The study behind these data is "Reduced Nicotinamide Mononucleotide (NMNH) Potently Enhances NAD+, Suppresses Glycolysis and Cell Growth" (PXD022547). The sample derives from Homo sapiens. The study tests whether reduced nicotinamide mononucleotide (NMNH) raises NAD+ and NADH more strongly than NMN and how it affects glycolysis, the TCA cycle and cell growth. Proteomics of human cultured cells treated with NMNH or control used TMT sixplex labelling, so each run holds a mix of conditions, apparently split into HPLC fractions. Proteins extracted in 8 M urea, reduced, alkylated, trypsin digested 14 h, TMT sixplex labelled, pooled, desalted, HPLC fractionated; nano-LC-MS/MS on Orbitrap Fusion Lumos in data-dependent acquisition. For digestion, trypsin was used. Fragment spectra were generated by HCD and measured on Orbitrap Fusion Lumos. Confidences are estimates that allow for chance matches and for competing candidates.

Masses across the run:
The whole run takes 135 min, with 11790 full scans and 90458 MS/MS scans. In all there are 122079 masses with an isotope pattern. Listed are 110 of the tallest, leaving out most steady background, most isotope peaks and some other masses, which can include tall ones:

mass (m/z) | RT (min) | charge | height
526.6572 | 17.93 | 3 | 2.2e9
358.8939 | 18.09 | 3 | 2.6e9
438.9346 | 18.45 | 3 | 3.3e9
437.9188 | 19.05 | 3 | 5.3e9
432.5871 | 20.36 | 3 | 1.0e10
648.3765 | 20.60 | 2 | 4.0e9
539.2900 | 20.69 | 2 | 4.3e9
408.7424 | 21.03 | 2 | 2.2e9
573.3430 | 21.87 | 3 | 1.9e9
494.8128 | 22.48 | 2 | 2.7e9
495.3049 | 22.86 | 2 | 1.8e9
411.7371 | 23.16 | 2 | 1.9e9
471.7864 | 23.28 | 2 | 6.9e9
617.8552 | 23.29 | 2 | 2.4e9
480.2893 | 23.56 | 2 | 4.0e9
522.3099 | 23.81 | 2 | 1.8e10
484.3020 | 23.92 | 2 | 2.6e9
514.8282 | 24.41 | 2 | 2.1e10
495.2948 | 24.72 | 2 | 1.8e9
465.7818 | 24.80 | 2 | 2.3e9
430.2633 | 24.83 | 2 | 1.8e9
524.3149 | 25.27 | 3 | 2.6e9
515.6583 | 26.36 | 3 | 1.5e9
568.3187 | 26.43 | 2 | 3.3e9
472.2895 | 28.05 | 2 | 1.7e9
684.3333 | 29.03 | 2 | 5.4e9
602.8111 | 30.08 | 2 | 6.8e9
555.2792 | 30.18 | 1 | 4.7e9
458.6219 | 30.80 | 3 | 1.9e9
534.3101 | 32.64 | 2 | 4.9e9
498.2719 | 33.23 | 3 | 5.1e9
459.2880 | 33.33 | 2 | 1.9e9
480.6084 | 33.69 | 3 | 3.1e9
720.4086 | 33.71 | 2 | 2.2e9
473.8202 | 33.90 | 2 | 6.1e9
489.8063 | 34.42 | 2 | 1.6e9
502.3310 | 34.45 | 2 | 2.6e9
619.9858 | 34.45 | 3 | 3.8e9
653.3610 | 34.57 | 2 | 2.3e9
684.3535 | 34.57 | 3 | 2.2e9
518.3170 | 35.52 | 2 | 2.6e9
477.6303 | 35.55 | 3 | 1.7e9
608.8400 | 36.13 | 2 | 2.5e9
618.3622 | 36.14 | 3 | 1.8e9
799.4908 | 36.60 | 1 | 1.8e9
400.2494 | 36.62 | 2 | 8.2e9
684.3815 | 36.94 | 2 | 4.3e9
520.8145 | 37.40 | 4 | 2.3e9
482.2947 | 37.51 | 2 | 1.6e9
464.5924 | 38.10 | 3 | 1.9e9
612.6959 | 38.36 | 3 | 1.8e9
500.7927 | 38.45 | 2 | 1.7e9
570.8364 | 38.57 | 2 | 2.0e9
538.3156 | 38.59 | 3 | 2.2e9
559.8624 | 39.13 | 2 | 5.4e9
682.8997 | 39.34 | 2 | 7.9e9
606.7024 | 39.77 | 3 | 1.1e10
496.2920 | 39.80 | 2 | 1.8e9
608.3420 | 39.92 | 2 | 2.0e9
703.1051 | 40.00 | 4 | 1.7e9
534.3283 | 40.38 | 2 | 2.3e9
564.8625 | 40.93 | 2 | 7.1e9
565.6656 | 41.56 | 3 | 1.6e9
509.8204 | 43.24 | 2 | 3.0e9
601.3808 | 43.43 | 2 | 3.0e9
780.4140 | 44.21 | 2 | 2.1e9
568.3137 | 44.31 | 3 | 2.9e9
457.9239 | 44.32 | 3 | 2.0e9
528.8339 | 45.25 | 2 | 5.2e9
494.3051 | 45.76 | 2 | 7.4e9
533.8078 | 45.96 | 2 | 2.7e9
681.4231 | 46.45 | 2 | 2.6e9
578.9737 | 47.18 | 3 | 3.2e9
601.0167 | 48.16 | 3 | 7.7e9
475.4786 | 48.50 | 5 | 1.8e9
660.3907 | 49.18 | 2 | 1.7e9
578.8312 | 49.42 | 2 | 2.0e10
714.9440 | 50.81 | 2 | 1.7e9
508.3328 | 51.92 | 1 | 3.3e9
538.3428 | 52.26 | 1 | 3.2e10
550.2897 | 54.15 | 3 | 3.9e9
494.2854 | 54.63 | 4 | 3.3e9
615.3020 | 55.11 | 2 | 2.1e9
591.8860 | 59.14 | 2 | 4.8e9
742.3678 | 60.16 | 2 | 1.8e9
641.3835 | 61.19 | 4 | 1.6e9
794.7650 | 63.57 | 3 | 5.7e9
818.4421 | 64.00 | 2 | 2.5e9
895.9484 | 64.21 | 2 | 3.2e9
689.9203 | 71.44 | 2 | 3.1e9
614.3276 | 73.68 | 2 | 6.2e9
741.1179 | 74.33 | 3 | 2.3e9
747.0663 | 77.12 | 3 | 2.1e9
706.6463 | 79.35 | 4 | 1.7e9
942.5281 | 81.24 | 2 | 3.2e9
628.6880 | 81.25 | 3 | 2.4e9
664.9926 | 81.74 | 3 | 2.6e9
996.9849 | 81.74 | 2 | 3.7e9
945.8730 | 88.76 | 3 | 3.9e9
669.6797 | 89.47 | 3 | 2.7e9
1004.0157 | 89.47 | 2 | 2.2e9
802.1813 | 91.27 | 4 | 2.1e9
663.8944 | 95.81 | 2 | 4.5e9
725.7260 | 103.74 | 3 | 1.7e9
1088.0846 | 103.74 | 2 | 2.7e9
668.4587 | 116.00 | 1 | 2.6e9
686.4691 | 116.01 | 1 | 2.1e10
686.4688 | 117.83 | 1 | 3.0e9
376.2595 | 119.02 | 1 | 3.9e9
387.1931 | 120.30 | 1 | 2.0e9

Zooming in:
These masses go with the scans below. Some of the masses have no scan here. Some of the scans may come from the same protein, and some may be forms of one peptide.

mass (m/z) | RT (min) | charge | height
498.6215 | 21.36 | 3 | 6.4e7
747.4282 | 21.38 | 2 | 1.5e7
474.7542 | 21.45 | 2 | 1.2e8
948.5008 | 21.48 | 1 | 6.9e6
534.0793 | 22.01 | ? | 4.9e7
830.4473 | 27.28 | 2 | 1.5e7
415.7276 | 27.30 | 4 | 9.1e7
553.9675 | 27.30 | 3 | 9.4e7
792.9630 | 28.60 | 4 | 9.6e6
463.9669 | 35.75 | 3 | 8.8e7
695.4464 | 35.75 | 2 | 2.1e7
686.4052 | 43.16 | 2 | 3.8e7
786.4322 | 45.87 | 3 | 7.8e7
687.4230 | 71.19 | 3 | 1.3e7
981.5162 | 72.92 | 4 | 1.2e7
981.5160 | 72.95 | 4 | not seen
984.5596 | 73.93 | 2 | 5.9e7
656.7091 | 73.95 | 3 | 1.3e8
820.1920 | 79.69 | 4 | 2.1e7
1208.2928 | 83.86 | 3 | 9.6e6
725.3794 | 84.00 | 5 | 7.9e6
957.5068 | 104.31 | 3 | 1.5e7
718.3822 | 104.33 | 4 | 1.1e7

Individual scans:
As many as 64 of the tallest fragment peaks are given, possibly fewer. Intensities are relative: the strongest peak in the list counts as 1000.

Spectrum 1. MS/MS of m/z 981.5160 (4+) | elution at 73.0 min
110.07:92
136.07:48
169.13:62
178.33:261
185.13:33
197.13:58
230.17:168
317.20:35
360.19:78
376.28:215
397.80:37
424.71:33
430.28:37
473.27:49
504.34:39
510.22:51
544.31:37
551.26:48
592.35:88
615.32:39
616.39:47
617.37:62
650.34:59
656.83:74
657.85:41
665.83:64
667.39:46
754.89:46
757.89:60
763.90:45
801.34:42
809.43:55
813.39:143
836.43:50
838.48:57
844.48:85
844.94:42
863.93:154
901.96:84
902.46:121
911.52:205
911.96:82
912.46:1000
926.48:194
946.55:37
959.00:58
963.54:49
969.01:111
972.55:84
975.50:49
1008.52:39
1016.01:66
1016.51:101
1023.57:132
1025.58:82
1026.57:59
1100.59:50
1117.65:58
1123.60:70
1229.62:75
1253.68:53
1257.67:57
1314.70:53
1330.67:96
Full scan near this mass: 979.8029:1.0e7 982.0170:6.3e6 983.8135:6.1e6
Possible peptides: {"ATK(tmt)SPEEGAETPVYLALLPPDAEGPHGQFVSEK(tmt)": "secure, 99%"}
Source protein: Carbonyl reductase [NADPH] 1 (CBR1, P16152)
Fragment annotation: 376.28 -> y1 | 592.35 -> y3 | 838.48 -> y5 | 1023.57 -> y7 | 1257.67 -> y9 | 1314.70 -> y10 | 657.85 -> y10(2+) | 757.89 -> y12(2+) | 863.93 -> y14(2+) | 912.46 -> y15(2+) | 969.01 -> y16(2+) | 617.37 -> b4 | 1100.59 -> b9 | 1229.62 -> b10 | 615.32 -> b10(2+) | 1330.67 -> b11 | 665.83 -> b11(2+) | 763.90 -> b13(2+) | 901.96 -> b15(2+) | 656.83 -> b11-18(2+) | 754.89 -> b13-18(2+) | 836.43 -> b14-18(2+) | 169.13 -> int(PV-28) | 185.13 -> int(LA) | 197.13 -> int(PV) | 360.19 -> int(PVY) | 473.27 -> int(PVYL) | 510.22 -> int(PPDAE) | 544.31 -> int(PVYLA) | 110.07 -> immonium H | 136.07 -> immonium Y | 230.17 -> intact tag | 902.46 -> b15(2+) isotope

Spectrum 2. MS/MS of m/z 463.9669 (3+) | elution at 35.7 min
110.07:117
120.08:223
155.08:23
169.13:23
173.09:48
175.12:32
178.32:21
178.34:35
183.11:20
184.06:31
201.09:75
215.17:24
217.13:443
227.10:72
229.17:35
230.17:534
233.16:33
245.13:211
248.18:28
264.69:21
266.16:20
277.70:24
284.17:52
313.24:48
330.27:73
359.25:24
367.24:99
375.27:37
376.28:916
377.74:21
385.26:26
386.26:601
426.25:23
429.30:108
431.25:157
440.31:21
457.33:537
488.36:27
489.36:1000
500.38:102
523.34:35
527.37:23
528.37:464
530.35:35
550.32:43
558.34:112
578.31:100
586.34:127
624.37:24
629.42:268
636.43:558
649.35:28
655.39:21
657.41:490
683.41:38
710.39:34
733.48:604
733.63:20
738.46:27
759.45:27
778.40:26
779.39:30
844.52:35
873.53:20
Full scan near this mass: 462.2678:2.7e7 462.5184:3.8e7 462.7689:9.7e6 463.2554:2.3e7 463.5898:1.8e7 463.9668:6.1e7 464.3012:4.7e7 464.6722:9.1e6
Possible peptides: {"VK(tmt)AEPFIK(tmt)": "secure, 99%"}
Source protein: Eukaryotic translation initiation factor 5 (EIF5, P55010)
Fragment annotation: 376.28 -> y1 | 489.36 -> y2 | 636.43 -> y3 | 733.48 -> y4 | 367.24 -> y4(2+) | 457.33 -> b2 | 229.17 -> b2(2+) | 528.37 -> b3 | 264.69 -> b3(2+) | 657.41 -> b4 | 377.74 -> b5(2+) | 359.25 -> y1-17 | 844.52 -> y5-18 | 440.31 -> b2-17 | 500.38 -> a3 | 629.42 -> a4 | 173.09 -> int(AE-28) | 201.09 -> int(AE) | 217.13 -> int(PF-28) | 227.10 -> int(EP) | 245.13 -> int(PF) | 429.30 -> int(K(tmt)A) | 558.34 -> int(K(tmt)AE) | 655.39 -> int(K(tmt)AEP) | 120.08 -> immonium F | 230.17 -> intact tag

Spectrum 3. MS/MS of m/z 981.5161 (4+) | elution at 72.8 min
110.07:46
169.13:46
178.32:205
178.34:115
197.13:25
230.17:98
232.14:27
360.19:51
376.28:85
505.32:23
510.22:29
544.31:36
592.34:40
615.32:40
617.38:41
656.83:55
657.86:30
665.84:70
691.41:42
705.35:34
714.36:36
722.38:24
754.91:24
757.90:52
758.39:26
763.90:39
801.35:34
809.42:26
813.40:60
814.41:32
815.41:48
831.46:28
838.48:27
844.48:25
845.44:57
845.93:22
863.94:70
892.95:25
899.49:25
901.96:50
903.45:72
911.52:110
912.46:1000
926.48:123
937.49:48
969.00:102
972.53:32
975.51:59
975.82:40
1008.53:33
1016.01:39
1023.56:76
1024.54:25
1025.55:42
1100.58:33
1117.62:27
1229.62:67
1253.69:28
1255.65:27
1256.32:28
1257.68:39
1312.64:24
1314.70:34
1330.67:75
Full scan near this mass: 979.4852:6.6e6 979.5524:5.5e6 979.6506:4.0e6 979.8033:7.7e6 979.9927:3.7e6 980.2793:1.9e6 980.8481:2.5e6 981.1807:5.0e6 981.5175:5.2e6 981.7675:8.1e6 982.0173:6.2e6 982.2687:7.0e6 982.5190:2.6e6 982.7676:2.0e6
The same precursor as scan 1 and at about the same time. Shared peaks include scan 1's y7, y9, y10, y10(2+), y12(2+), y14(2+), y15(2+) and y16(2+).
Possible peptides: {"ATK(tmt)SPEEGAETPVYLALLPPDAEGPHGQFVSEK(tmt)": "secure, 99%"}
Source protein: Carbonyl reductase [NADPH] 1 (CBR1, P16152)
Fragment annotation: 376.28 -> y1 | 505.32 -> y2 | 592.34 -> y3 | 691.41 -> y4 | 838.48 -> y5 | 1023.56 -> y7 | 1257.68 -> y9 | 1314.70 -> y10 | 657.86 -> y10(2+) | 722.38 -> y11(2+) | 757.90 -> y12(2+) | 815.41 -> y13(2+) | 863.94 -> y14(2+) | 912.46 -> y15(2+) | 969.00 -> y16(2+) | 1025.55 -> y17(2+) | 1117.62 -> y19(2+) | 617.38 -> b4 | 972.53 -> b7 | 1100.58 -> b9 | 1229.62 -> b10 | 615.32 -> b10(2+) | 1330.67 -> b11 | 665.84 -> b11(2+) | 714.36 -> b12(2+) | 763.90 -> b13(2+) | 845.44 -> b14(2+) | 901.96 -> b15(2+) | 937.49 -> b16(2+) | 903.45 -> y15-18(2+) | 1312.64 -> b11-18 | 656.83 -> b11-18(2+) | 705.35 -> b12-18(2+) | 754.91 -> b13-18(2+) | 892.95 -> b15-18(2+) | 169.13 -> int(PV-28) | 197.13 -> int(PV) | 360.19 -> int(PVY) | 510.22 -> int(PPDAE) | 544.31 -> int(PVYLA) | 110.07 -> immonium H | 230.17 -> intact tag

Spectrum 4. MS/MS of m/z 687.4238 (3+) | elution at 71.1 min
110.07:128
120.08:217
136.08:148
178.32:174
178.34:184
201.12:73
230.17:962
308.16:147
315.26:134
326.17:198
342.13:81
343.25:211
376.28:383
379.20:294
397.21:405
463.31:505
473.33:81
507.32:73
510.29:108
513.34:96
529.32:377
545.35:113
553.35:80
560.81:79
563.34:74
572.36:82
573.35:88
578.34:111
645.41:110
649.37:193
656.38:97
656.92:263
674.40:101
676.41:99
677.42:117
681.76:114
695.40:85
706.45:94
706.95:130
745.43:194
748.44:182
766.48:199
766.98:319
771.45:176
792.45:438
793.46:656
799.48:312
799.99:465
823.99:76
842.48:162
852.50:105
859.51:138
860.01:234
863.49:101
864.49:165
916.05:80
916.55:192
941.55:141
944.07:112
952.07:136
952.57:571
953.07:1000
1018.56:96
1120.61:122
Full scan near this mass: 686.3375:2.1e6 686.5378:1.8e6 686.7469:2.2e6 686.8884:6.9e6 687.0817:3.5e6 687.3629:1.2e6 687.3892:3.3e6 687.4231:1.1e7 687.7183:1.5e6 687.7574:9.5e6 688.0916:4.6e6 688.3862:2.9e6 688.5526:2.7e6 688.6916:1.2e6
Possible peptides: {"(tmt)-LADLEALK(tmt)VADSK(tmt)": "secure, 99%"}
Source protein: Ribonuclease H2 subunit A (RNASEH2A, O75792)
Fragment annotation: 376.28 -> y1 | 463.31 -> y2 | 578.34 -> y3 | 649.37 -> y4 | 748.44 -> y5 | 553.35 -> y6(2+) | 645.41 -> y8(2+) | 766.48 -> y10(2+) | 823.99 -> y11(2+) | 859.51 -> y12(2+) | 343.25 -> b1 | 529.32 -> b3 | 771.45 -> b5 | 842.48 -> b6 | 656.92 -> b8(2+) | 706.45 -> b9(2+) | 799.48 -> b11(2+) | 315.26 -> a1 | 681.76 -> prec-17(3+) | 230.17 -> intact tag | 706.95 -> b9(2+) isotope | 766.98 -> y10(2+) isotope | 799.99 -> b11(2+) isotope | 860.01 -> y12(2+) isotope

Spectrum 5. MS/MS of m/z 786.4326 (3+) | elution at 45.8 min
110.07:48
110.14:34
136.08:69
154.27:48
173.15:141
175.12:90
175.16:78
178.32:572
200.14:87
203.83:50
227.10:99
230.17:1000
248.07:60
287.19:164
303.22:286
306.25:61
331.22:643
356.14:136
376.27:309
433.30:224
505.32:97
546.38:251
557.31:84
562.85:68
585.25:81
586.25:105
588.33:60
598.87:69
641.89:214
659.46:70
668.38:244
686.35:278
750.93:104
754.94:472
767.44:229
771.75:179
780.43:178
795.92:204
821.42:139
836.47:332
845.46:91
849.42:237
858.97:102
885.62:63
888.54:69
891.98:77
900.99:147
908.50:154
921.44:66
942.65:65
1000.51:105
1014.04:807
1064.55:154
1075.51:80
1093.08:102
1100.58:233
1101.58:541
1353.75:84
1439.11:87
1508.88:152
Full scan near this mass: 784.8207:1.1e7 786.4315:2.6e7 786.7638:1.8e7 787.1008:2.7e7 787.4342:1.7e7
Possible peptides: {"(tmt)-TPEEYPESAK(tmt)VYEK(tmt)": "secure, 99%"}
Source protein: N(G),N(G)-dimethylarginine dimethylaminohydrolase 1 (DDAH1, O94760)
Fragment annotation: 376.27 -> y1 | 505.32 -> y2 | 668.38 -> y3 | 767.44 -> y4 | 562.85 -> y5(2+) | 641.89 -> y7(2+) | 1508.88 -> y9 | 754.94 -> y9(2+) | 836.47 -> y10(2+) | 900.99 -> y11(2+) | 1014.04 -> y13(2+) | 331.22 -> b1 | 557.31 -> b3 | 686.35 -> b4 | 849.42 -> b5 | 1075.51 -> b7 | 795.92 -> b10(2+) | 845.46 -> b11(2+) | 891.98 -> y11-18(2+) | 303.22 -> a1 | 821.42 -> a5 | 780.43 -> prec-18(3+) | 227.10 -> int(PE) | 356.14 -> int(PEE) | 136.08 -> immonium Y | 230.17 -> intact tag

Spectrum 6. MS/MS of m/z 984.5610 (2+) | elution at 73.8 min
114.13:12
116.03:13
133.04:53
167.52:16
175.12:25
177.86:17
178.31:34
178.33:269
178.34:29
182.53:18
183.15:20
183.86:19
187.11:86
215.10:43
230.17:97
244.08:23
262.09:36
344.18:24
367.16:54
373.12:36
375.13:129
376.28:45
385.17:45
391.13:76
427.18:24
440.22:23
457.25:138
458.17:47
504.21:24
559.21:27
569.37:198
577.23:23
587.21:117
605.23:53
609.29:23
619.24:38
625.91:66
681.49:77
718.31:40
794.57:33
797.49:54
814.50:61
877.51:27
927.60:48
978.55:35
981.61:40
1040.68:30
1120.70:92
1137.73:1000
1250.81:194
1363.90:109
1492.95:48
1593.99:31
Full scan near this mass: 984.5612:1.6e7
Possible peptides: {"DVC(cam)TELLPLIK(tmt)PQGR": "secure, 99%"}
Source protein: Carbonyl reductase [NADPH] 1 (CBR1, P16152)
Fragment annotation: 175.12 -> y1 | 457.25 -> y4 | 814.50 -> y5 | 927.60 -> y6 | 1040.68 -> y7 | 1137.73 -> y8 | 569.37 -> y8(2+) | 1250.81 -> y9 | 625.91 -> y9(2+) | 1363.90 -> y10 | 1492.95 -> y11 | 1593.99 -> y12 | 797.49 -> y12(2+) | 877.51 -> y13(2+) | 215.10 -> b2 | 375.13 -> b3 | 605.23 -> b5 | 718.31 -> b6 | 440.22 -> y4-17 | 1120.70 -> y8-17 | 458.17 -> b4-18 | 587.21 -> b5-18 | 187.11 -> a2 | 577.23 -> a5 | 244.08 -> int(C(cam)T-18) | 262.09 -> int(C(cam)T) | 344.18 -> int(TEL) | 373.12 -> int(C(cam)TE-18) | 391.13 -> int(C(cam)TE) | 681.49 -> int(PLIK(tmt)) | 133.04 -> immonium C(cam) | 230.17 -> intact tag

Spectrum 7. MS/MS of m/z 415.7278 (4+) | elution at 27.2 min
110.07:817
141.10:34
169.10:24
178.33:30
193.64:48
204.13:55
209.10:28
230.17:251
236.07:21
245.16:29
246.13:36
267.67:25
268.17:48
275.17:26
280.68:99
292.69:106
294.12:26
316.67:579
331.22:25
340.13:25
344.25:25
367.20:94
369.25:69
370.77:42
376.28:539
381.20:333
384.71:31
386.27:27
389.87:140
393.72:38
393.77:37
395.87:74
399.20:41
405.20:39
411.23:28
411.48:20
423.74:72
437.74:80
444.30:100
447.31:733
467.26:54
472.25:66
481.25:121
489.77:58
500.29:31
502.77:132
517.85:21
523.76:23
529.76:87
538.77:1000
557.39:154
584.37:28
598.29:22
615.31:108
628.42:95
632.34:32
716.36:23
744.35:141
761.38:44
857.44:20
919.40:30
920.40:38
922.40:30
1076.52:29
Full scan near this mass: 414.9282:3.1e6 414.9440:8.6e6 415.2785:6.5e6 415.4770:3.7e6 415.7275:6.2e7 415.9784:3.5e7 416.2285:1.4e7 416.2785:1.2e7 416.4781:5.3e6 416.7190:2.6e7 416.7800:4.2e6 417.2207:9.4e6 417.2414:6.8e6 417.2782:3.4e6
Possible peptides: {"(tmt)-RMDEISDHAK(tmt)": "secure, 99%"}
Source protein: Eukaryotic translation initiation factor 5 (EIF5, P55010)
Fragment annotation: 376.28 -> y1 | 447.31 -> y2 | 584.37 -> y3 | 292.69 -> y3(2+) | 393.72 -> y5(2+) | 193.64 -> b1(2+) | 632.34 -> b3 | 316.67 -> b3(2+) | 761.38 -> b4 | 381.20 -> b4(2+) | 437.74 -> b5(2+) | 481.25 -> b6(2+) | 1076.52 -> b7 | 538.77 -> b7(2+) | 405.20 -> b8(3+) | 384.71 -> y5-18(2+) | 500.29 -> b2-17 | 615.31 -> b3-17 | 744.35 -> b4-17 | 857.44 -> b5-17 | 472.25 -> b6-18(2+) | 529.76 -> b7-18(2+) | 598.29 -> b8-18(2+) | 411.23 -> prec-18(4+) | 209.10 -> int(HA) | 340.13 -> int(SDH) | 110.07 -> immonium H | 230.17 -> intact tag | 411.48 -> prec-18(4+) isotope

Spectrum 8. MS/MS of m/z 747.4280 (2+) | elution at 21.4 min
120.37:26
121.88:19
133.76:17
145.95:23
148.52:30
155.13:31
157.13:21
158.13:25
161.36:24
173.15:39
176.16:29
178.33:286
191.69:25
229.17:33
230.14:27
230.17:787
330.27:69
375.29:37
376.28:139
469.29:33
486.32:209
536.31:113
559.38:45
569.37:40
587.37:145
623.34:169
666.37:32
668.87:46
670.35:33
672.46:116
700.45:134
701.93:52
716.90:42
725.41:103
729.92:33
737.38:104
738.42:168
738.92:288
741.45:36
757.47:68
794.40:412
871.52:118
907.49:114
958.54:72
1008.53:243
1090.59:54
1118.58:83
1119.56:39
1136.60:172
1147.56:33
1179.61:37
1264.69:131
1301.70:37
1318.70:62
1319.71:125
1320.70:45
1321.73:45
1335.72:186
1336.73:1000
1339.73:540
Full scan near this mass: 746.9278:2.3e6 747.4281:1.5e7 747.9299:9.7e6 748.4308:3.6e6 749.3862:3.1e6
Possible peptides: {"K(tmt)QTIGNSC(cam)K(tmt)": "probable, 90%", "(tmt)-KQTIGNSC(cam)K(tmt)": "outside chance, 5%"}
Source protein: Eukaryotic translation initiation factor 5 (EIF5, P55010)
Fragment annotation under the best match: 376.28 -> y1 | 536.31 -> y2 | 623.34 -> y3 | 737.38 -> y4 | 794.40 -> y5 | 907.49 -> y6 | 1008.53 -> y7 | 1136.60 -> y8 | 486.32 -> b2 | 587.37 -> b3 | 700.45 -> b4 | 757.47 -> b5 | 871.52 -> b6 | 958.54 -> b7 | 1118.58 -> b8 | 1119.56 -> y8-17 | 569.37 -> b3-18 | 330.27 -> a1 | 559.38 -> a3 | 672.46 -> a4 | 1090.59 -> a8 | 738.42 -> prec-18(2+) | 230.17 -> intact tag | 738.92 -> prec-18(2+) isotope

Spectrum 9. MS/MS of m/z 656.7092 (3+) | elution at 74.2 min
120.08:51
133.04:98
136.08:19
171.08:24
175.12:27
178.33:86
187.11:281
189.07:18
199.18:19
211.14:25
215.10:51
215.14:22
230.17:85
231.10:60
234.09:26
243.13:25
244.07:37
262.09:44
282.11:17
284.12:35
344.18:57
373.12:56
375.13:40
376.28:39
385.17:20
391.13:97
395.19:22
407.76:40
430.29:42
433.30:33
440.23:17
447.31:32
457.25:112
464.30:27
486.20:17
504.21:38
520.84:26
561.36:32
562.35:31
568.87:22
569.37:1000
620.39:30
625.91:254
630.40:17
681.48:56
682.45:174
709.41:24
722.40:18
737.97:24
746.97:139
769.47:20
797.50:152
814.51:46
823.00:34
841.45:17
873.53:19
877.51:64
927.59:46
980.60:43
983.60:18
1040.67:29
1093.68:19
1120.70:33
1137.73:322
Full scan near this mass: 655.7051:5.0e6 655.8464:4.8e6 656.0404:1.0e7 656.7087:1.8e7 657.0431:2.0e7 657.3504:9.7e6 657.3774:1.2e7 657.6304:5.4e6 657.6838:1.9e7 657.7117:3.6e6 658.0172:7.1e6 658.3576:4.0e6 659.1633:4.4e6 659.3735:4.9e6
Same neutral mass as scan 6, at another charge and at about the same time. The peaks in common include that scan's y5, y6, y7, y8, y8(2+), y9(2+), y12(2+) and y13(2+).
Possible peptides: {"DVC(cam)TELLPLIK(tmt)PQGR": "secure, 99%"}
Source protein: Carbonyl reductase [NADPH] 1 (CBR1, P16152)
Fragment annotation: 175.12 -> y1 | 457.25 -> y4 | 814.51 -> y5 | 407.76 -> y5(2+) | 927.59 -> y6 | 464.30 -> y6(2+) | 1040.67 -> y7 | 520.84 -> y7(2+) | 1137.73 -> y8 | 569.37 -> y8(2+) | 625.91 -> y9(2+) | 682.45 -> y10(2+) | 746.97 -> y11(2+) | 797.50 -> y12(2+) | 877.51 -> y13(2+) | 215.10 -> b2 | 375.13 -> b3 | 440.23 -> y4-17 | 1120.70 -> y8-17 | 737.97 -> y11-18(2+) | 187.11 -> a2 | 211.14 -> int(LP) | 215.14 -> int(EL-28) | 231.10 -> int(TE) | 234.09 -> int(C(cam)T-28) | 243.13 -> int(EL) | 244.07 -> int(C(cam)T-18) | 262.09 -> int(C(cam)T) | 344.18 -> int(TEL) | 373.12 -> int(C(cam)TE-18) | 391.13 -> int(C(cam)TE) | 504.21 -> int(C(cam)TEL) | 681.48 -> int(PLIK(tmt)) | 133.04 -> immonium C(cam) | 230.17 -> intact tag

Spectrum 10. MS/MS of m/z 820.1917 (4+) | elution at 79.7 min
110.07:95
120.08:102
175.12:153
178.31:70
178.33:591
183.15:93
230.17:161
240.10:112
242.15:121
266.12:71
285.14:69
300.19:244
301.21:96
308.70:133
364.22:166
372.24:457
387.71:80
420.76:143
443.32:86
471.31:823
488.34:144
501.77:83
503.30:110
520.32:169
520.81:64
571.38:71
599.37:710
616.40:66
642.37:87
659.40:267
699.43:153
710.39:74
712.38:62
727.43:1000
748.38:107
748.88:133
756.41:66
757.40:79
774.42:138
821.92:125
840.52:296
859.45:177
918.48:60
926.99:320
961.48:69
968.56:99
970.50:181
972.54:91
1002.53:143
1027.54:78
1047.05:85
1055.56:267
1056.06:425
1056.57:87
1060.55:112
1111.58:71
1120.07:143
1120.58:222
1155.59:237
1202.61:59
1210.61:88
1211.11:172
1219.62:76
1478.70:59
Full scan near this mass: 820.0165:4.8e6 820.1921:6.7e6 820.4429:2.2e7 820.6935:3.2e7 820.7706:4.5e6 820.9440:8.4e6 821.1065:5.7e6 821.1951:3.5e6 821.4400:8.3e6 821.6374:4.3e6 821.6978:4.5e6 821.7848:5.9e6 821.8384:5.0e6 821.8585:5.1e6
Possible peptides: {"(tmt)-AAVQQLQAEGLSPRFHQLDIDDLQSIR": "secure, 99%"}
Source protein: Carbonyl reductase [NADPH] 1 (CBR1, P16152) (or a close relative)
Fragment annotation: 175.12 -> y1 | 503.30 -> y4 | 926.99 -> y15(2+) | 970.50 -> y16(2+) | 1055.56 -> y18(2+) | 1120.07 -> y19(2+) | 1155.59 -> y20(2+) | 1219.62 -> y21(2+) | 301.21 -> b1 | 372.24 -> b2 | 471.31 -> b3 | 599.37 -> b4 | 727.43 -> b5 | 840.52 -> b6 | 968.56 -> b7 | 918.48 -> y15-17(2+) | 1047.05 -> y18-17(2+) | 1210.61 -> y21-18(2+) | 1211.11 -> y21-17(2+) | 443.32 -> a3 | 571.38 -> a4 | 699.43 -> a5 | 242.15 -> int(QL) | 266.12 -> int(HQ) | 285.14 -> int(FH) | 110.07 -> immonium H | 120.08 -> immonium F | 230.17 -> intact tag | 1056.06 -> y18(2+) isotope | 1120.58 -> y19(2+) isotope

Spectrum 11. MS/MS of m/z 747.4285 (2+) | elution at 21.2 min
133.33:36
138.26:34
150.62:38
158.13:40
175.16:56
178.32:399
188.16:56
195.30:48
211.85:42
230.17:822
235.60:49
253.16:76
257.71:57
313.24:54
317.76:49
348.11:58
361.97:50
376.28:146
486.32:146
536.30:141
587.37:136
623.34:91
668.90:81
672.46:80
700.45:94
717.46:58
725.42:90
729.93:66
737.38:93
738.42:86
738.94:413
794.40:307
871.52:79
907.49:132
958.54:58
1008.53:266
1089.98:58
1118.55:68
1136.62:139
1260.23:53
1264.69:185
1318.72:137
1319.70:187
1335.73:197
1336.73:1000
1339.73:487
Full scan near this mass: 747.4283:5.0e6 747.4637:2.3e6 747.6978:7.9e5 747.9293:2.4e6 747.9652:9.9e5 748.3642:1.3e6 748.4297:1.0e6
Same precursor as scan 8 and at about the same time. Recurring here: that scan's b7, y1, y2, y3, y4, y5, y6 and y7.
Possible peptides: {"K(tmt)QTIGNSC(cam)K(tmt)": "probable, 90%"}
Source protein: Eukaryotic translation initiation factor 5 (EIF5, P55010)
Fragment annotation: 376.28 -> y1 | 536.30 -> y2 | 623.34 -> y3 | 737.38 -> y4 | 794.40 -> y5 | 907.49 -> y6 | 1008.53 -> y7 | 486.32 -> b2 | 587.37 -> b3 | 700.45 -> b4 | 871.52 -> b6 | 958.54 -> b7 | 672.46 -> a4 | 738.42 -> prec-18(2+) | 230.17 -> intact tag

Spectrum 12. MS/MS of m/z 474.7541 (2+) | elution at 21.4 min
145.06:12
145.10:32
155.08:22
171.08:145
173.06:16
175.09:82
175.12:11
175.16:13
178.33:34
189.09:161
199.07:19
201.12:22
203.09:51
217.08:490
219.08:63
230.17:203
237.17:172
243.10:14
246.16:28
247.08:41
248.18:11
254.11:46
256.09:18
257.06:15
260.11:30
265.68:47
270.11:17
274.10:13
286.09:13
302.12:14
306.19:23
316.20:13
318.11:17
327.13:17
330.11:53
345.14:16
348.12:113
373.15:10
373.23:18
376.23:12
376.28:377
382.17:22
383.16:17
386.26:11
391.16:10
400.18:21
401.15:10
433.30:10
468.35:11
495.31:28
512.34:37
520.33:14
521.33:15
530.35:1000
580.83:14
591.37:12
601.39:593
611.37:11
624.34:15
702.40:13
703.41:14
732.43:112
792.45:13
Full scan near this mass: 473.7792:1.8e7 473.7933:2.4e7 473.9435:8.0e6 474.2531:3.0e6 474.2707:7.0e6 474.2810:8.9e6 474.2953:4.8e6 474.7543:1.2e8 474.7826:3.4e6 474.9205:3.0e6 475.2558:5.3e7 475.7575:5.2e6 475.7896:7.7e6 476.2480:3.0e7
Possible peptides: {"TDMAGPK(tmt)": "probable, 90%"}
Source protein: Carbonyl reductase [NADPH] 1 (CBR1, P16152)
Fragment annotation: 376.28 -> y1 | 530.35 -> y3 | 601.39 -> y4 | 732.43 -> y5 | 217.08 -> b2 | 348.12 -> b3 | 512.34 -> y3-18 | 199.07 -> b2-18 | 330.11 -> b3-18 | 401.15 -> b4-18 | 189.09 -> a2 | 155.08 -> int(GP) | 175.09 -> int(MA-28) | 203.09 -> int(MA) | 219.08 -> int(DM-28) | 247.08 -> int(DM) | 260.11 -> int(MAG) | 318.11 -> int(DMA) | 230.17 -> intact tag

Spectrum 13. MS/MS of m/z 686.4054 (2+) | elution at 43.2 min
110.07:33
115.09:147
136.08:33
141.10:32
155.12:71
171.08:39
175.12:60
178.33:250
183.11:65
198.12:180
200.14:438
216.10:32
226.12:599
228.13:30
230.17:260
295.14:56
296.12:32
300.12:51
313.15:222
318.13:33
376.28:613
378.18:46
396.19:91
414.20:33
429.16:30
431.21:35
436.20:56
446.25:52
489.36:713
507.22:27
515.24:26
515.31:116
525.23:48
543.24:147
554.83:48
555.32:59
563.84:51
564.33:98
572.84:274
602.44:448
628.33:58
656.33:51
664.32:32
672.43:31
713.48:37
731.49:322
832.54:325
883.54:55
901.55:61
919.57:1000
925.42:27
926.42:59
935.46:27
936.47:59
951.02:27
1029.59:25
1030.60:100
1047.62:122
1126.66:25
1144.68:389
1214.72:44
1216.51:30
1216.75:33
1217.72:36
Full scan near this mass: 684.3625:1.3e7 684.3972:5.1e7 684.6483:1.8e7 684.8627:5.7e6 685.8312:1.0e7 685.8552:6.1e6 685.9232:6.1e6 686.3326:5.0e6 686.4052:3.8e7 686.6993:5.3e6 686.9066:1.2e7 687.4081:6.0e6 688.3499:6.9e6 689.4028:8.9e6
Possible peptides: unknown

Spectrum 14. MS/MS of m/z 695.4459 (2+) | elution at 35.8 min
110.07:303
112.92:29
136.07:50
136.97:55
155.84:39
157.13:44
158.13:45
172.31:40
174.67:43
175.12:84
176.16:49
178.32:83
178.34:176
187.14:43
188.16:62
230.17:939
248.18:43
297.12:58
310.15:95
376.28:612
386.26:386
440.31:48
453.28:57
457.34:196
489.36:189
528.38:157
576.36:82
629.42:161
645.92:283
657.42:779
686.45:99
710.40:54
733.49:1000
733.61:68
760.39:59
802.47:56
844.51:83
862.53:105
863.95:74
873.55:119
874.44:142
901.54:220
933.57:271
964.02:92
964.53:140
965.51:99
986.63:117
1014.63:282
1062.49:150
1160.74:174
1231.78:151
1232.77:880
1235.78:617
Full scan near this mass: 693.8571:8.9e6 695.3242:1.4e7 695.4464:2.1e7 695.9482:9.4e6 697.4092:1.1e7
The same neutral mass as scan 2, at another charge and at about the same time. The peaks in common include that scan's b2, b3, b4, y1, y2 and y4.
Possible peptides: {"VK(tmt)AEPFIK(tmt)": "secure, 99%"}
Source protein: Eukaryotic translation initiation factor 5 (EIF5, P55010)
Fragment annotation: 376.28 -> y1 | 489.36 -> y2 | 733.49 -> y4 | 862.53 -> y5 | 933.57 -> y6 | 645.92 -> y7(2+) | 457.34 -> b2 | 528.38 -> b3 | 657.42 -> b4 | 901.54 -> b6 | 1014.63 -> b7 | 844.51 -> y5-18 | 440.31 -> b2-17 | 873.55 -> a6 | 986.63 -> a7 | 686.45 -> prec-18(2+) | 230.17 -> intact tag

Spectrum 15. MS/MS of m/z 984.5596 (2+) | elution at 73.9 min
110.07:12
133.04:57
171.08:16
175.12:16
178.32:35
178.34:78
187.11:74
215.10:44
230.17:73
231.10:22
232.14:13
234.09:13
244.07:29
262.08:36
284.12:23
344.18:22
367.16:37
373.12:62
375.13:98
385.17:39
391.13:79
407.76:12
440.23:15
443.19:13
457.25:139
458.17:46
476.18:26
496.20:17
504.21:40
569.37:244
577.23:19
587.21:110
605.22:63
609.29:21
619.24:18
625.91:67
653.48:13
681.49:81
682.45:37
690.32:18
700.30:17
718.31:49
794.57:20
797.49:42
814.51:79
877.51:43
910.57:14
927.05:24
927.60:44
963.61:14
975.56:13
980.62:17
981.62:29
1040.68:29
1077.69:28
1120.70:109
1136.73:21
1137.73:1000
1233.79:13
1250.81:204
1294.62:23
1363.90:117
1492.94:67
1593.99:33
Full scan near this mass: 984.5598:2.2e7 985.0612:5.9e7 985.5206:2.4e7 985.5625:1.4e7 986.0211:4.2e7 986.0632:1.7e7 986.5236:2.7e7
Same neutral mass as scan 9, at another charge and at about the same time. The peaks in common include that scan's y5, y6, y7, y8, y8(2+), y9(2+), y10(2+) and y13(2+).
Possible peptides: {"DVC(cam)TELLPLIK(tmt)PQGR": "secure, 99%"}
Source protein: Carbonyl reductase [NADPH] 1 (CBR1, P16152)
Fragment annotation: 175.12 -> y1 | 232.14 -> y2 | 457.25 -> y4 | 814.51 -> y5 | 927.60 -> y6 | 1040.68 -> y7 | 1137.73 -> y8 | 569.37 -> y8(2+) | 1250.81 -> y9 | 625.91 -> y9(2+) | 1363.90 -> y10 | 682.45 -> y10(2+) | 1492.94 -> y11 | 1593.99 -> y12 | 877.51 -> y13(2+) | 927.05 -> y14(2+) | 215.10 -> b2 | 375.13 -> b3 | 476.18 -> b4 | 605.22 -> b5 | 718.31 -> b6 | 440.23 -> y4-17 | 910.57 -> y6-17 | 1120.70 -> y8-17 | 1233.79 -> y9-17 | 458.17 -> b4-18 | 587.21 -> b5-18 | 700.30 -> b6-18 | 187.11 -> a2 | 577.23 -> a5 | 975.56 -> prec-18(2+) | 231.10 -> int(TE) | 234.09 -> int(C(cam)T-28) | 244.07 -> int(C(cam)T-18) | 262.08 -> int(C(cam)T) | 344.18 -> int(TEL) | 373.12 -> int(C(cam)TE-18) | 391.13 -> int(C(cam)TE) | 504.21 -> int(C(cam)TEL) | 681.49 -> int(PLIK(tmt)) | 133.04 -> immonium C(cam) | 230.17 -> intact tag

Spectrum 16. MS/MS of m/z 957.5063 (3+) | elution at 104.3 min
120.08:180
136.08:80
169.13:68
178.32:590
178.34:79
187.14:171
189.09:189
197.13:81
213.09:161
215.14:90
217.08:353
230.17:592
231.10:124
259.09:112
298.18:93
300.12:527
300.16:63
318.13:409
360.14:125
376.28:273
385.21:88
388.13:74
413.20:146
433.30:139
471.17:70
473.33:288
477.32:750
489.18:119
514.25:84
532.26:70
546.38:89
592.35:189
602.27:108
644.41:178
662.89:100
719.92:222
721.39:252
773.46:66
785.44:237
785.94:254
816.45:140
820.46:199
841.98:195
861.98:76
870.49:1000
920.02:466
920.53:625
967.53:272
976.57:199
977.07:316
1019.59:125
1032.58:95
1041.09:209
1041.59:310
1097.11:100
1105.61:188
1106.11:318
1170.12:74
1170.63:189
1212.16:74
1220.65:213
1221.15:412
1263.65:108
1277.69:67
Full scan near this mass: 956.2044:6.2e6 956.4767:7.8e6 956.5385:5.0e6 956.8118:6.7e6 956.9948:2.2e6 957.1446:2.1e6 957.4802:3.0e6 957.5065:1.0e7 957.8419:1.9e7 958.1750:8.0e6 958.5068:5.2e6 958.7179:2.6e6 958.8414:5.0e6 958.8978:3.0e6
Possible peptides: {"SETITEEELVGLMNK(tmt)FVEDTK(tmt)": "secure, 99%"}
Source protein: Carbonyl reductase [NADPH] 1 (CBR1, P16152)
Fragment annotation: 376.28 -> y1 | 477.32 -> y2 | 592.35 -> y3 | 721.39 -> y4 | 820.46 -> y5 | 967.53 -> y6 | 662.89 -> y7(2+) | 719.92 -> y8(2+) | 785.44 -> y9(2+) | 841.98 -> y10(2+) | 870.49 -> y11(2+) | 920.02 -> y12(2+) | 976.57 -> y13(2+) | 1041.09 -> y14(2+) | 1105.61 -> y15(2+) | 1170.12 -> y16(2+) | 1220.65 -> y17(2+) | 217.08 -> b2 | 318.13 -> b3 | 532.26 -> b5 | 861.98 -> y11-17(2+) | 1032.58 -> y14-17(2+) | 1097.11 -> y15-17(2+) | 300.12 -> b3-18 | 413.20 -> b4-18 | 514.25 -> b5-18 | 189.09 -> a2 | 187.14 -> int(TI-28) | 197.13 -> int(TI-18) | 213.09 -> int(ET-18) | 215.14 -> int(TI) | 231.10 -> int(ET) | 259.09 -> int(EE) | 360.14 -> int(TEE) | 388.13 -> int(EEE) | 489.18 -> int(TEEE) | 120.08 -> immonium F | 230.17 -> intact tag | 785.94 -> y9(2+) isotope | 920.53 -> y12(2+) isotope | 977.07 -> y13(2+) isotope | 1041.59 -> y14(2+) isotope | 1106.11 -> y15(2+) isotope | 1170.63 -> y16(2+) isotope | 1221.15 -> y17(2+) isotope

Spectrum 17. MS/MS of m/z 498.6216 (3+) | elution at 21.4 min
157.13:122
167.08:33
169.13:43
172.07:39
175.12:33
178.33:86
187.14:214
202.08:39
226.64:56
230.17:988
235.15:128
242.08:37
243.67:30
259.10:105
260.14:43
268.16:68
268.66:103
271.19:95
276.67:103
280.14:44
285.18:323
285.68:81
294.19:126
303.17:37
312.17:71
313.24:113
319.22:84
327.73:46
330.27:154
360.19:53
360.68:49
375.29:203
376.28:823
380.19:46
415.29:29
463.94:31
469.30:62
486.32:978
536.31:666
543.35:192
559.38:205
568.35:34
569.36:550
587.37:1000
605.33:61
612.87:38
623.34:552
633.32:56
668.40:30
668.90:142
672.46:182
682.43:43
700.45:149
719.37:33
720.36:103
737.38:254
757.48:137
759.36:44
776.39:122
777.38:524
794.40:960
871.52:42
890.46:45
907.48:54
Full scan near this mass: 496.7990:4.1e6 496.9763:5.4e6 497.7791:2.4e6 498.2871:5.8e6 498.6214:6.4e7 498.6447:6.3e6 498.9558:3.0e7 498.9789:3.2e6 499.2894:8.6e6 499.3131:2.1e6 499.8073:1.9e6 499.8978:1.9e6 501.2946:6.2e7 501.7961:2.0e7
Same neutral mass as scan 11, in a different charge state and at about the same time. Recurring here: that scan's b4, b6, y1, y2, y3, y4, y5 and y6.
Possible peptides: {"K(tmt)QTIGNSC(cam)K(tmt)": "probable, 90%"}
Source protein: Eukaryotic translation initiation factor 5 (EIF5, P55010)
Fragment annotation: 376.28 -> y1 | 536.31 -> y2 | 268.66 -> y2(2+) | 623.34 -> y3 | 312.17 -> y3(2+) | 737.38 -> y4 | 794.40 -> y5 | 907.48 -> y6 | 486.32 -> b2 | 243.67 -> b2(2+) | 587.37 -> b3 | 294.19 -> b3(2+) | 700.45 -> b4 | 757.48 -> b5 | 871.52 -> b6 | 260.14 -> y2-17(2+) | 605.33 -> y3-18 | 303.17 -> y3-18(2+) | 719.37 -> y4-18 | 720.36 -> y4-17 | 360.19 -> y4-18(2+) | 360.68 -> y4-17(2+) | 776.39 -> y5-18 | 777.38 -> y5-17 | 890.46 -> y6-17 | 469.30 -> b2-17 | 235.15 -> b2-17(2+) | 569.36 -> b3-18 | 285.18 -> b3-18(2+) | 330.27 -> a1 | 559.38 -> a3 | 672.46 -> a4 | 172.07 -> int(GN) | 202.08 -> int(NS) | 259.10 -> int(GNS) | 230.17 -> intact tag

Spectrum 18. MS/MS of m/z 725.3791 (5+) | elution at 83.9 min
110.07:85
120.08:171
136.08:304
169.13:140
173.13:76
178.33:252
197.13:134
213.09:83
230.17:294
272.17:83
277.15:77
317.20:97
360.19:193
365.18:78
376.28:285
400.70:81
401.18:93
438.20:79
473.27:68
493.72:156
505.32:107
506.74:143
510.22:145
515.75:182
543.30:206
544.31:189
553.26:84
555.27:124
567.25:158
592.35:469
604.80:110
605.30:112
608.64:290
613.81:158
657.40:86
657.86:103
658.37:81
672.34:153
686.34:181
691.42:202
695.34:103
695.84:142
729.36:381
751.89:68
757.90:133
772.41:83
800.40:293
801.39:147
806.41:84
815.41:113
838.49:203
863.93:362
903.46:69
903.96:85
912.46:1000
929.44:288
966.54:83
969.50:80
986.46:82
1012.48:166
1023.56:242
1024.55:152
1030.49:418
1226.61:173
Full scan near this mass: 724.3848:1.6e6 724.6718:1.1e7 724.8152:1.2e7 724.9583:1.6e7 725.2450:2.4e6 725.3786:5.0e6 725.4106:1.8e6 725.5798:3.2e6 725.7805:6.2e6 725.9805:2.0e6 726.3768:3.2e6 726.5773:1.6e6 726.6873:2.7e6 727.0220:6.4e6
Relative to scan 1, the neutral mass is about 300.18 Da lighter. The peaks in common include that scan's y1, y3, y5, y7, y10(2+), y12(2+), y14(2+) and y15(2+). Shifted by that mass: scan 1's b4 to 317.20 (b1 here), b9 to 800.40 (b6 here), b10 to 929.44 (b7 here), b11 to 1030.49 (b8 here).
Possible peptides: {"(tmt)-SPEEGAETPVYLALLPPDAEGPHGQFVSEK(tmt)": "secure, 99%"}
Source protein: Carbonyl reductase [NADPH] 1 (CBR1, P16152)
Fragment annotation: 376.28 -> y1 | 505.32 -> y2 | 592.35 -> y3 | 691.42 -> y4 | 838.49 -> y5 | 966.54 -> y6 | 1023.56 -> y7 | 657.86 -> y10(2+) | 757.90 -> y12(2+) | 815.41 -> y13(2+) | 863.93 -> y14(2+) | 912.46 -> y15(2+) | 608.64 -> y15(3+) | 317.20 -> b1 | 543.30 -> b3 | 672.34 -> b4 | 729.36 -> b5 | 800.40 -> b6 | 929.44 -> b7 | 1030.49 -> b8 | 1226.61 -> b10 | 806.41 -> y13-18(2+) | 903.46 -> y15-18(2+) | 903.96 -> y15-17(2+) | 1012.48 -> b8-18 | 169.13 -> int(PV-28) | 197.13 -> int(PV) | 213.09 -> int(PD) | 277.15 -> int(YL) | 360.19 -> int(PVY) | 473.27 -> int(PVYL) | 510.22 -> int(PPDAE) | 544.31 -> int(PVYLA) | 657.40 -> int(PVYLAL) | 110.07 -> immonium H | 120.08 -> immonium F | 136.08 -> immonium Y | 230.17 -> intact tag

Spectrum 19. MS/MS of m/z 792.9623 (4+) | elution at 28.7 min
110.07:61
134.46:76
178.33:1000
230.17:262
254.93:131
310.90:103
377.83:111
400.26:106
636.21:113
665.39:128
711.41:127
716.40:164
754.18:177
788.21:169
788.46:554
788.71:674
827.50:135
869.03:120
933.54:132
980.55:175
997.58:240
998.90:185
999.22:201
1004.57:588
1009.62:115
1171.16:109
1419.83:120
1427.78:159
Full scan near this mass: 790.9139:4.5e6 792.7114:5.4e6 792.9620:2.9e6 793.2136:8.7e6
Possible peptides: unassigned

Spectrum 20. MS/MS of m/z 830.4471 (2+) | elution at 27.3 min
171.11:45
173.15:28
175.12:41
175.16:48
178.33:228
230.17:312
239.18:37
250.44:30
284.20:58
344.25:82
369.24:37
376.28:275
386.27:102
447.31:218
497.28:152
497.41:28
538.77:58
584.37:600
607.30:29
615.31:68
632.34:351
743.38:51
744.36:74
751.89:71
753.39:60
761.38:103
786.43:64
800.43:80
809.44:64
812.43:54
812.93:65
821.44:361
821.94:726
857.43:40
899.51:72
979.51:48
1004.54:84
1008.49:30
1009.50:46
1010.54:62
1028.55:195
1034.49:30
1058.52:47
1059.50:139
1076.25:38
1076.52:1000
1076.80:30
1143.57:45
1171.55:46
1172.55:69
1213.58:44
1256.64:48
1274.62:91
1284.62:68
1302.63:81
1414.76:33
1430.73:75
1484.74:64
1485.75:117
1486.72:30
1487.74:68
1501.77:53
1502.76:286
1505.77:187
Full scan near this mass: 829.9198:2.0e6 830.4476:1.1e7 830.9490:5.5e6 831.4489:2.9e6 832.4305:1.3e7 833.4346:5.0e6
Same neutral mass as scan 7, in a different charge state and at about the same time. The peaks in common include that scan's b3, b4, b7, b7(2+), y1, y2 and y3.
Possible peptides: {"(tmt)-RMDEISDHAK(tmt)": "secure, 99%"}
Source protein: Eukaryotic translation initiation factor 5 (EIF5, P55010)
Fragment annotation: 376.28 -> y1 | 447.31 -> y2 | 584.37 -> y3 | 786.43 -> y5 | 899.51 -> y6 | 1028.55 -> y7 | 1143.57 -> y8 | 1274.62 -> y9 | 386.27 -> b1 | 632.34 -> b3 | 761.38 -> b4 | 1076.52 -> b7 | 538.77 -> b7(2+) | 1213.58 -> b8 | 607.30 -> b8(2+) | 1284.62 -> b9 | 1010.54 -> y7-18 | 615.31 -> b3-17 | 1058.52 -> b7-18 | 1059.50 -> b7-17 | 821.44 -> prec-18(2+) | 821.94 -> prec-17(2+) | 230.17 -> intact tag

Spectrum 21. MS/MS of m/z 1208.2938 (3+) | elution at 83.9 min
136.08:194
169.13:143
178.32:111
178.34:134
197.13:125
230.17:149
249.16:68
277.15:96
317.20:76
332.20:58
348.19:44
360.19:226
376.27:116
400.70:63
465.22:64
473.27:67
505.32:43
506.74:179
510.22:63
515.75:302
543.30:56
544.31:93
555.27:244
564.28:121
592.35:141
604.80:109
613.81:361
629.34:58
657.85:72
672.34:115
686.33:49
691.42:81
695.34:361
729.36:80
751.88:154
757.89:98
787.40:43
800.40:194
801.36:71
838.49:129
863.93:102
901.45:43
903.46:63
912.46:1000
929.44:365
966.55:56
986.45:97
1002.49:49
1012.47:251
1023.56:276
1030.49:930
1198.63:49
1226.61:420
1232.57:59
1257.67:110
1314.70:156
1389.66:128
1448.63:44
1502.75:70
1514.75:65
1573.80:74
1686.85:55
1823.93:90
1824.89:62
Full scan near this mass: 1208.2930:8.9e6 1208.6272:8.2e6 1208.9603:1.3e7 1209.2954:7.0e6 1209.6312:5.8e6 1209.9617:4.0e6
Same neutral mass as scan 18, at another charge and at about the same time. Recurring here: that scan's y4, y5, y6, y7, y10(2+), y12(2+), y14(2+) and y15(2+).
Possible peptides: {"(tmt)-SPEEGAETPVYLALLPPDAEGPHGQFVSEK(tmt)": "secure, 99%"}
Source protein: Carbonyl reductase [NADPH] 1 (CBR1, P16152)
Fragment annotation: 376.27 -> y1 | 505.32 -> y2 | 592.35 -> y3 | 691.42 -> y4 | 838.49 -> y5 | 966.55 -> y6 | 1023.56 -> y7 | 1257.67 -> y9 | 629.34 -> y9(2+) | 1314.70 -> y10 | 657.85 -> y10(2+) | 757.89 -> y12(2+) | 863.93 -> y14(2+) | 1823.93 -> y15 | 912.46 -> y15(2+) | 317.20 -> b1 | 543.30 -> b3 | 672.34 -> b4 | 729.36 -> b5 | 800.40 -> b6 | 929.44 -> b7 | 1030.49 -> b8 | 1226.61 -> b10 | 1389.66 -> b11 | 1502.75 -> b12 | 1573.80 -> b13 | 1686.85 -> b14 | 903.46 -> y15-18(2+) | 1012.47 -> b8-18 | 901.45 -> a7 | 1002.49 -> a8 | 169.13 -> int(PV-28) | 197.13 -> int(PV) | 249.16 -> int(YL-28) | 277.15 -> int(YL) | 348.19 -> int(YLA) | 360.19 -> int(PVY) | 473.27 -> int(PVYL) | 510.22 -> int(PPDAE) | 544.31 -> int(PVYLA) | 136.08 -> immonium Y | 230.17 -> intact tag

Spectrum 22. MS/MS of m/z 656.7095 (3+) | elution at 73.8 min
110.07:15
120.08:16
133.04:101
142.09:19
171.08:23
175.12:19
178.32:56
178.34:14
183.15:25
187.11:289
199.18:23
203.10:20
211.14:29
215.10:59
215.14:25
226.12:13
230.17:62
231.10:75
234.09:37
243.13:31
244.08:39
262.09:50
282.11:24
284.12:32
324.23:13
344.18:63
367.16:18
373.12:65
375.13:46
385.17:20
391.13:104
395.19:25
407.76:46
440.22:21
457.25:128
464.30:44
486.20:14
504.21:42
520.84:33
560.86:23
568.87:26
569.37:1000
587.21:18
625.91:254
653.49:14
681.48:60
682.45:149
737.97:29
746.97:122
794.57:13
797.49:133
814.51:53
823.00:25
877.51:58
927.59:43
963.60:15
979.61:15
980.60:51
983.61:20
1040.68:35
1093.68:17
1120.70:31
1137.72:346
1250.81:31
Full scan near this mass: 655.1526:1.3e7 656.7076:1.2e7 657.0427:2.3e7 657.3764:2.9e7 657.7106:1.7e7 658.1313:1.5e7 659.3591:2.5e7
The same neutral mass as scan 6, in a different charge state and at about the same time. Recurring here: scan 6's y6, y7, y8, y8(2+), y9, y9(2+), y12(2+) and y13(2+).
Possible peptides: {"DVC(cam)TELLPLIK(tmt)PQGR": "secure, 99%"}
Source protein: Carbonyl reductase [NADPH] 1 (CBR1, P16152)
Fragment annotation: 175.12 -> y1 | 457.25 -> y4 | 814.51 -> y5 | 407.76 -> y5(2+) | 927.59 -> y6 | 464.30 -> y6(2+) | 1040.68 -> y7 | 520.84 -> y7(2+) | 1137.72 -> y8 | 569.37 -> y8(2+) | 1250.81 -> y9 | 625.91 -> y9(2+) | 682.45 -> y10(2+) | 746.97 -> y11(2+) | 797.49 -> y12(2+) | 877.51 -> y13(2+) | 215.10 -> b2 | 375.13 -> b3 | 440.22 -> y4-17 | 1120.70 -> y8-17 | 560.86 -> y8-17(2+) | 737.97 -> y11-18(2+) | 587.21 -> b5-18 | 187.11 -> a2 | 183.15 -> int(LP-28) | 203.10 -> int(TE-28) | 211.14 -> int(LP) | 215.14 -> int(EL-28) | 226.12 -> int(PQ) | 231.10 -> int(TE) | 234.09 -> int(C(cam)T-28) | 243.13 -> int(EL) | 244.08 -> int(C(cam)T-18) | 262.09 -> int(C(cam)T) | 324.23 -> int(LLP) | 344.18 -> int(TEL) | 373.12 -> int(C(cam)TE-18) | 391.13 -> int(C(cam)TE) | 504.21 -> int(C(cam)TEL) | 681.48 -> int(PLIK(tmt)) | 133.04 -> immonium C(cam) | 230.17 -> intact tag

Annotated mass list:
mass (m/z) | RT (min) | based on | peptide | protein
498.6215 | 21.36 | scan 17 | K(tmt)QTIGNSC(cam)K(tmt) | EIF5
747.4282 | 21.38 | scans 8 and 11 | K(tmt)QTIGNSC(cam)K(tmt) (site uncertain) | EIF5
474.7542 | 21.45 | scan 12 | TDMAGPK(tmt) | CBR1
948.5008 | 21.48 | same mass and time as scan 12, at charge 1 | TDMAGPK(tmt) | CBR1
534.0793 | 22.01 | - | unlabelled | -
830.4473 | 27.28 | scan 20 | (tmt)-RMDEISDHAK(tmt) | EIF5
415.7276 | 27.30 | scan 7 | (tmt)-RMDEISDHAK(tmt) | EIF5
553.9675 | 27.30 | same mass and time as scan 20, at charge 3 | (tmt)-RMDEISDHAK(tmt) | EIF5
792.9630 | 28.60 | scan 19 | unlabelled | -
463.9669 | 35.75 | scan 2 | VK(tmt)AEPFIK(tmt) | EIF5
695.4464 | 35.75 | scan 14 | VK(tmt)AEPFIK(tmt) | EIF5
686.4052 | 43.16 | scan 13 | unlabelled | -
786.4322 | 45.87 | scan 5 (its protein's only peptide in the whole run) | (tmt)-TPEEYPESAK(tmt)VYEK(tmt) | DDAH1 (rests on one peptide)
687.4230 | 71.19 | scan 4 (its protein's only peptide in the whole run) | (tmt)-LADLEALK(tmt)VADSK(tmt) | RNASEH2A (rests on one peptide)
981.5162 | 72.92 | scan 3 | ATK(tmt)SPEEGAETPVYLALLPPDAEGPHGQFVSEK(tmt) | CBR1
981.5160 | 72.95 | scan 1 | ATK(tmt)SPEEGAETPVYLALLPPDAEGPHGQFVSEK(tmt) | CBR1
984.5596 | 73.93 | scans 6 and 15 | DVC(cam)TELLPLIK(tmt)PQGR | CBR1
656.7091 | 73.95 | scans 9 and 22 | DVC(cam)TELLPLIK(tmt)PQGR | CBR1
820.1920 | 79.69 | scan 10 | (tmt)-AAVQQLQAEGLSPRFHQLDIDDLQSIR | CBR1 (or a close relative)
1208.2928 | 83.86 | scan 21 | (tmt)-SPEEGAETPVYLALLPPDAEGPHGQFVSEK(tmt) | CBR1
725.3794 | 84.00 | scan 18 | (tmt)-SPEEGAETPVYLALLPPDAEGPHGQFVSEK(tmt) | CBR1
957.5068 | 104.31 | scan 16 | SETITEEELVGLMNK(tmt)FVEDTK(tmt) | CBR1
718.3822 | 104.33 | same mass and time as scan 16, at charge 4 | SETITEEELVGLMNK(tmt)FVEDTK(tmt) | CBR1

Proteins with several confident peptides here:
- Scans 1, 3, 6, 9, 10, 12, 15, 16, 18, 21 and 22: 6 peptides of Carbonyl reductase [NADPH] 1 (CBR1, P16152). These scans cover residues 45-71, 120-134, 160-180 and 233-272 of its 277 residues. 1 of the peptides could also come from a close relative.
- Scans 2, 7, 8, 11, 14, 17 and 20: 3 peptides of Eukaryotic translation initiation factor 5 (EIF5, P55010). These scans cover residues 115-123, 215-224 and 373-380 of its 431 residues.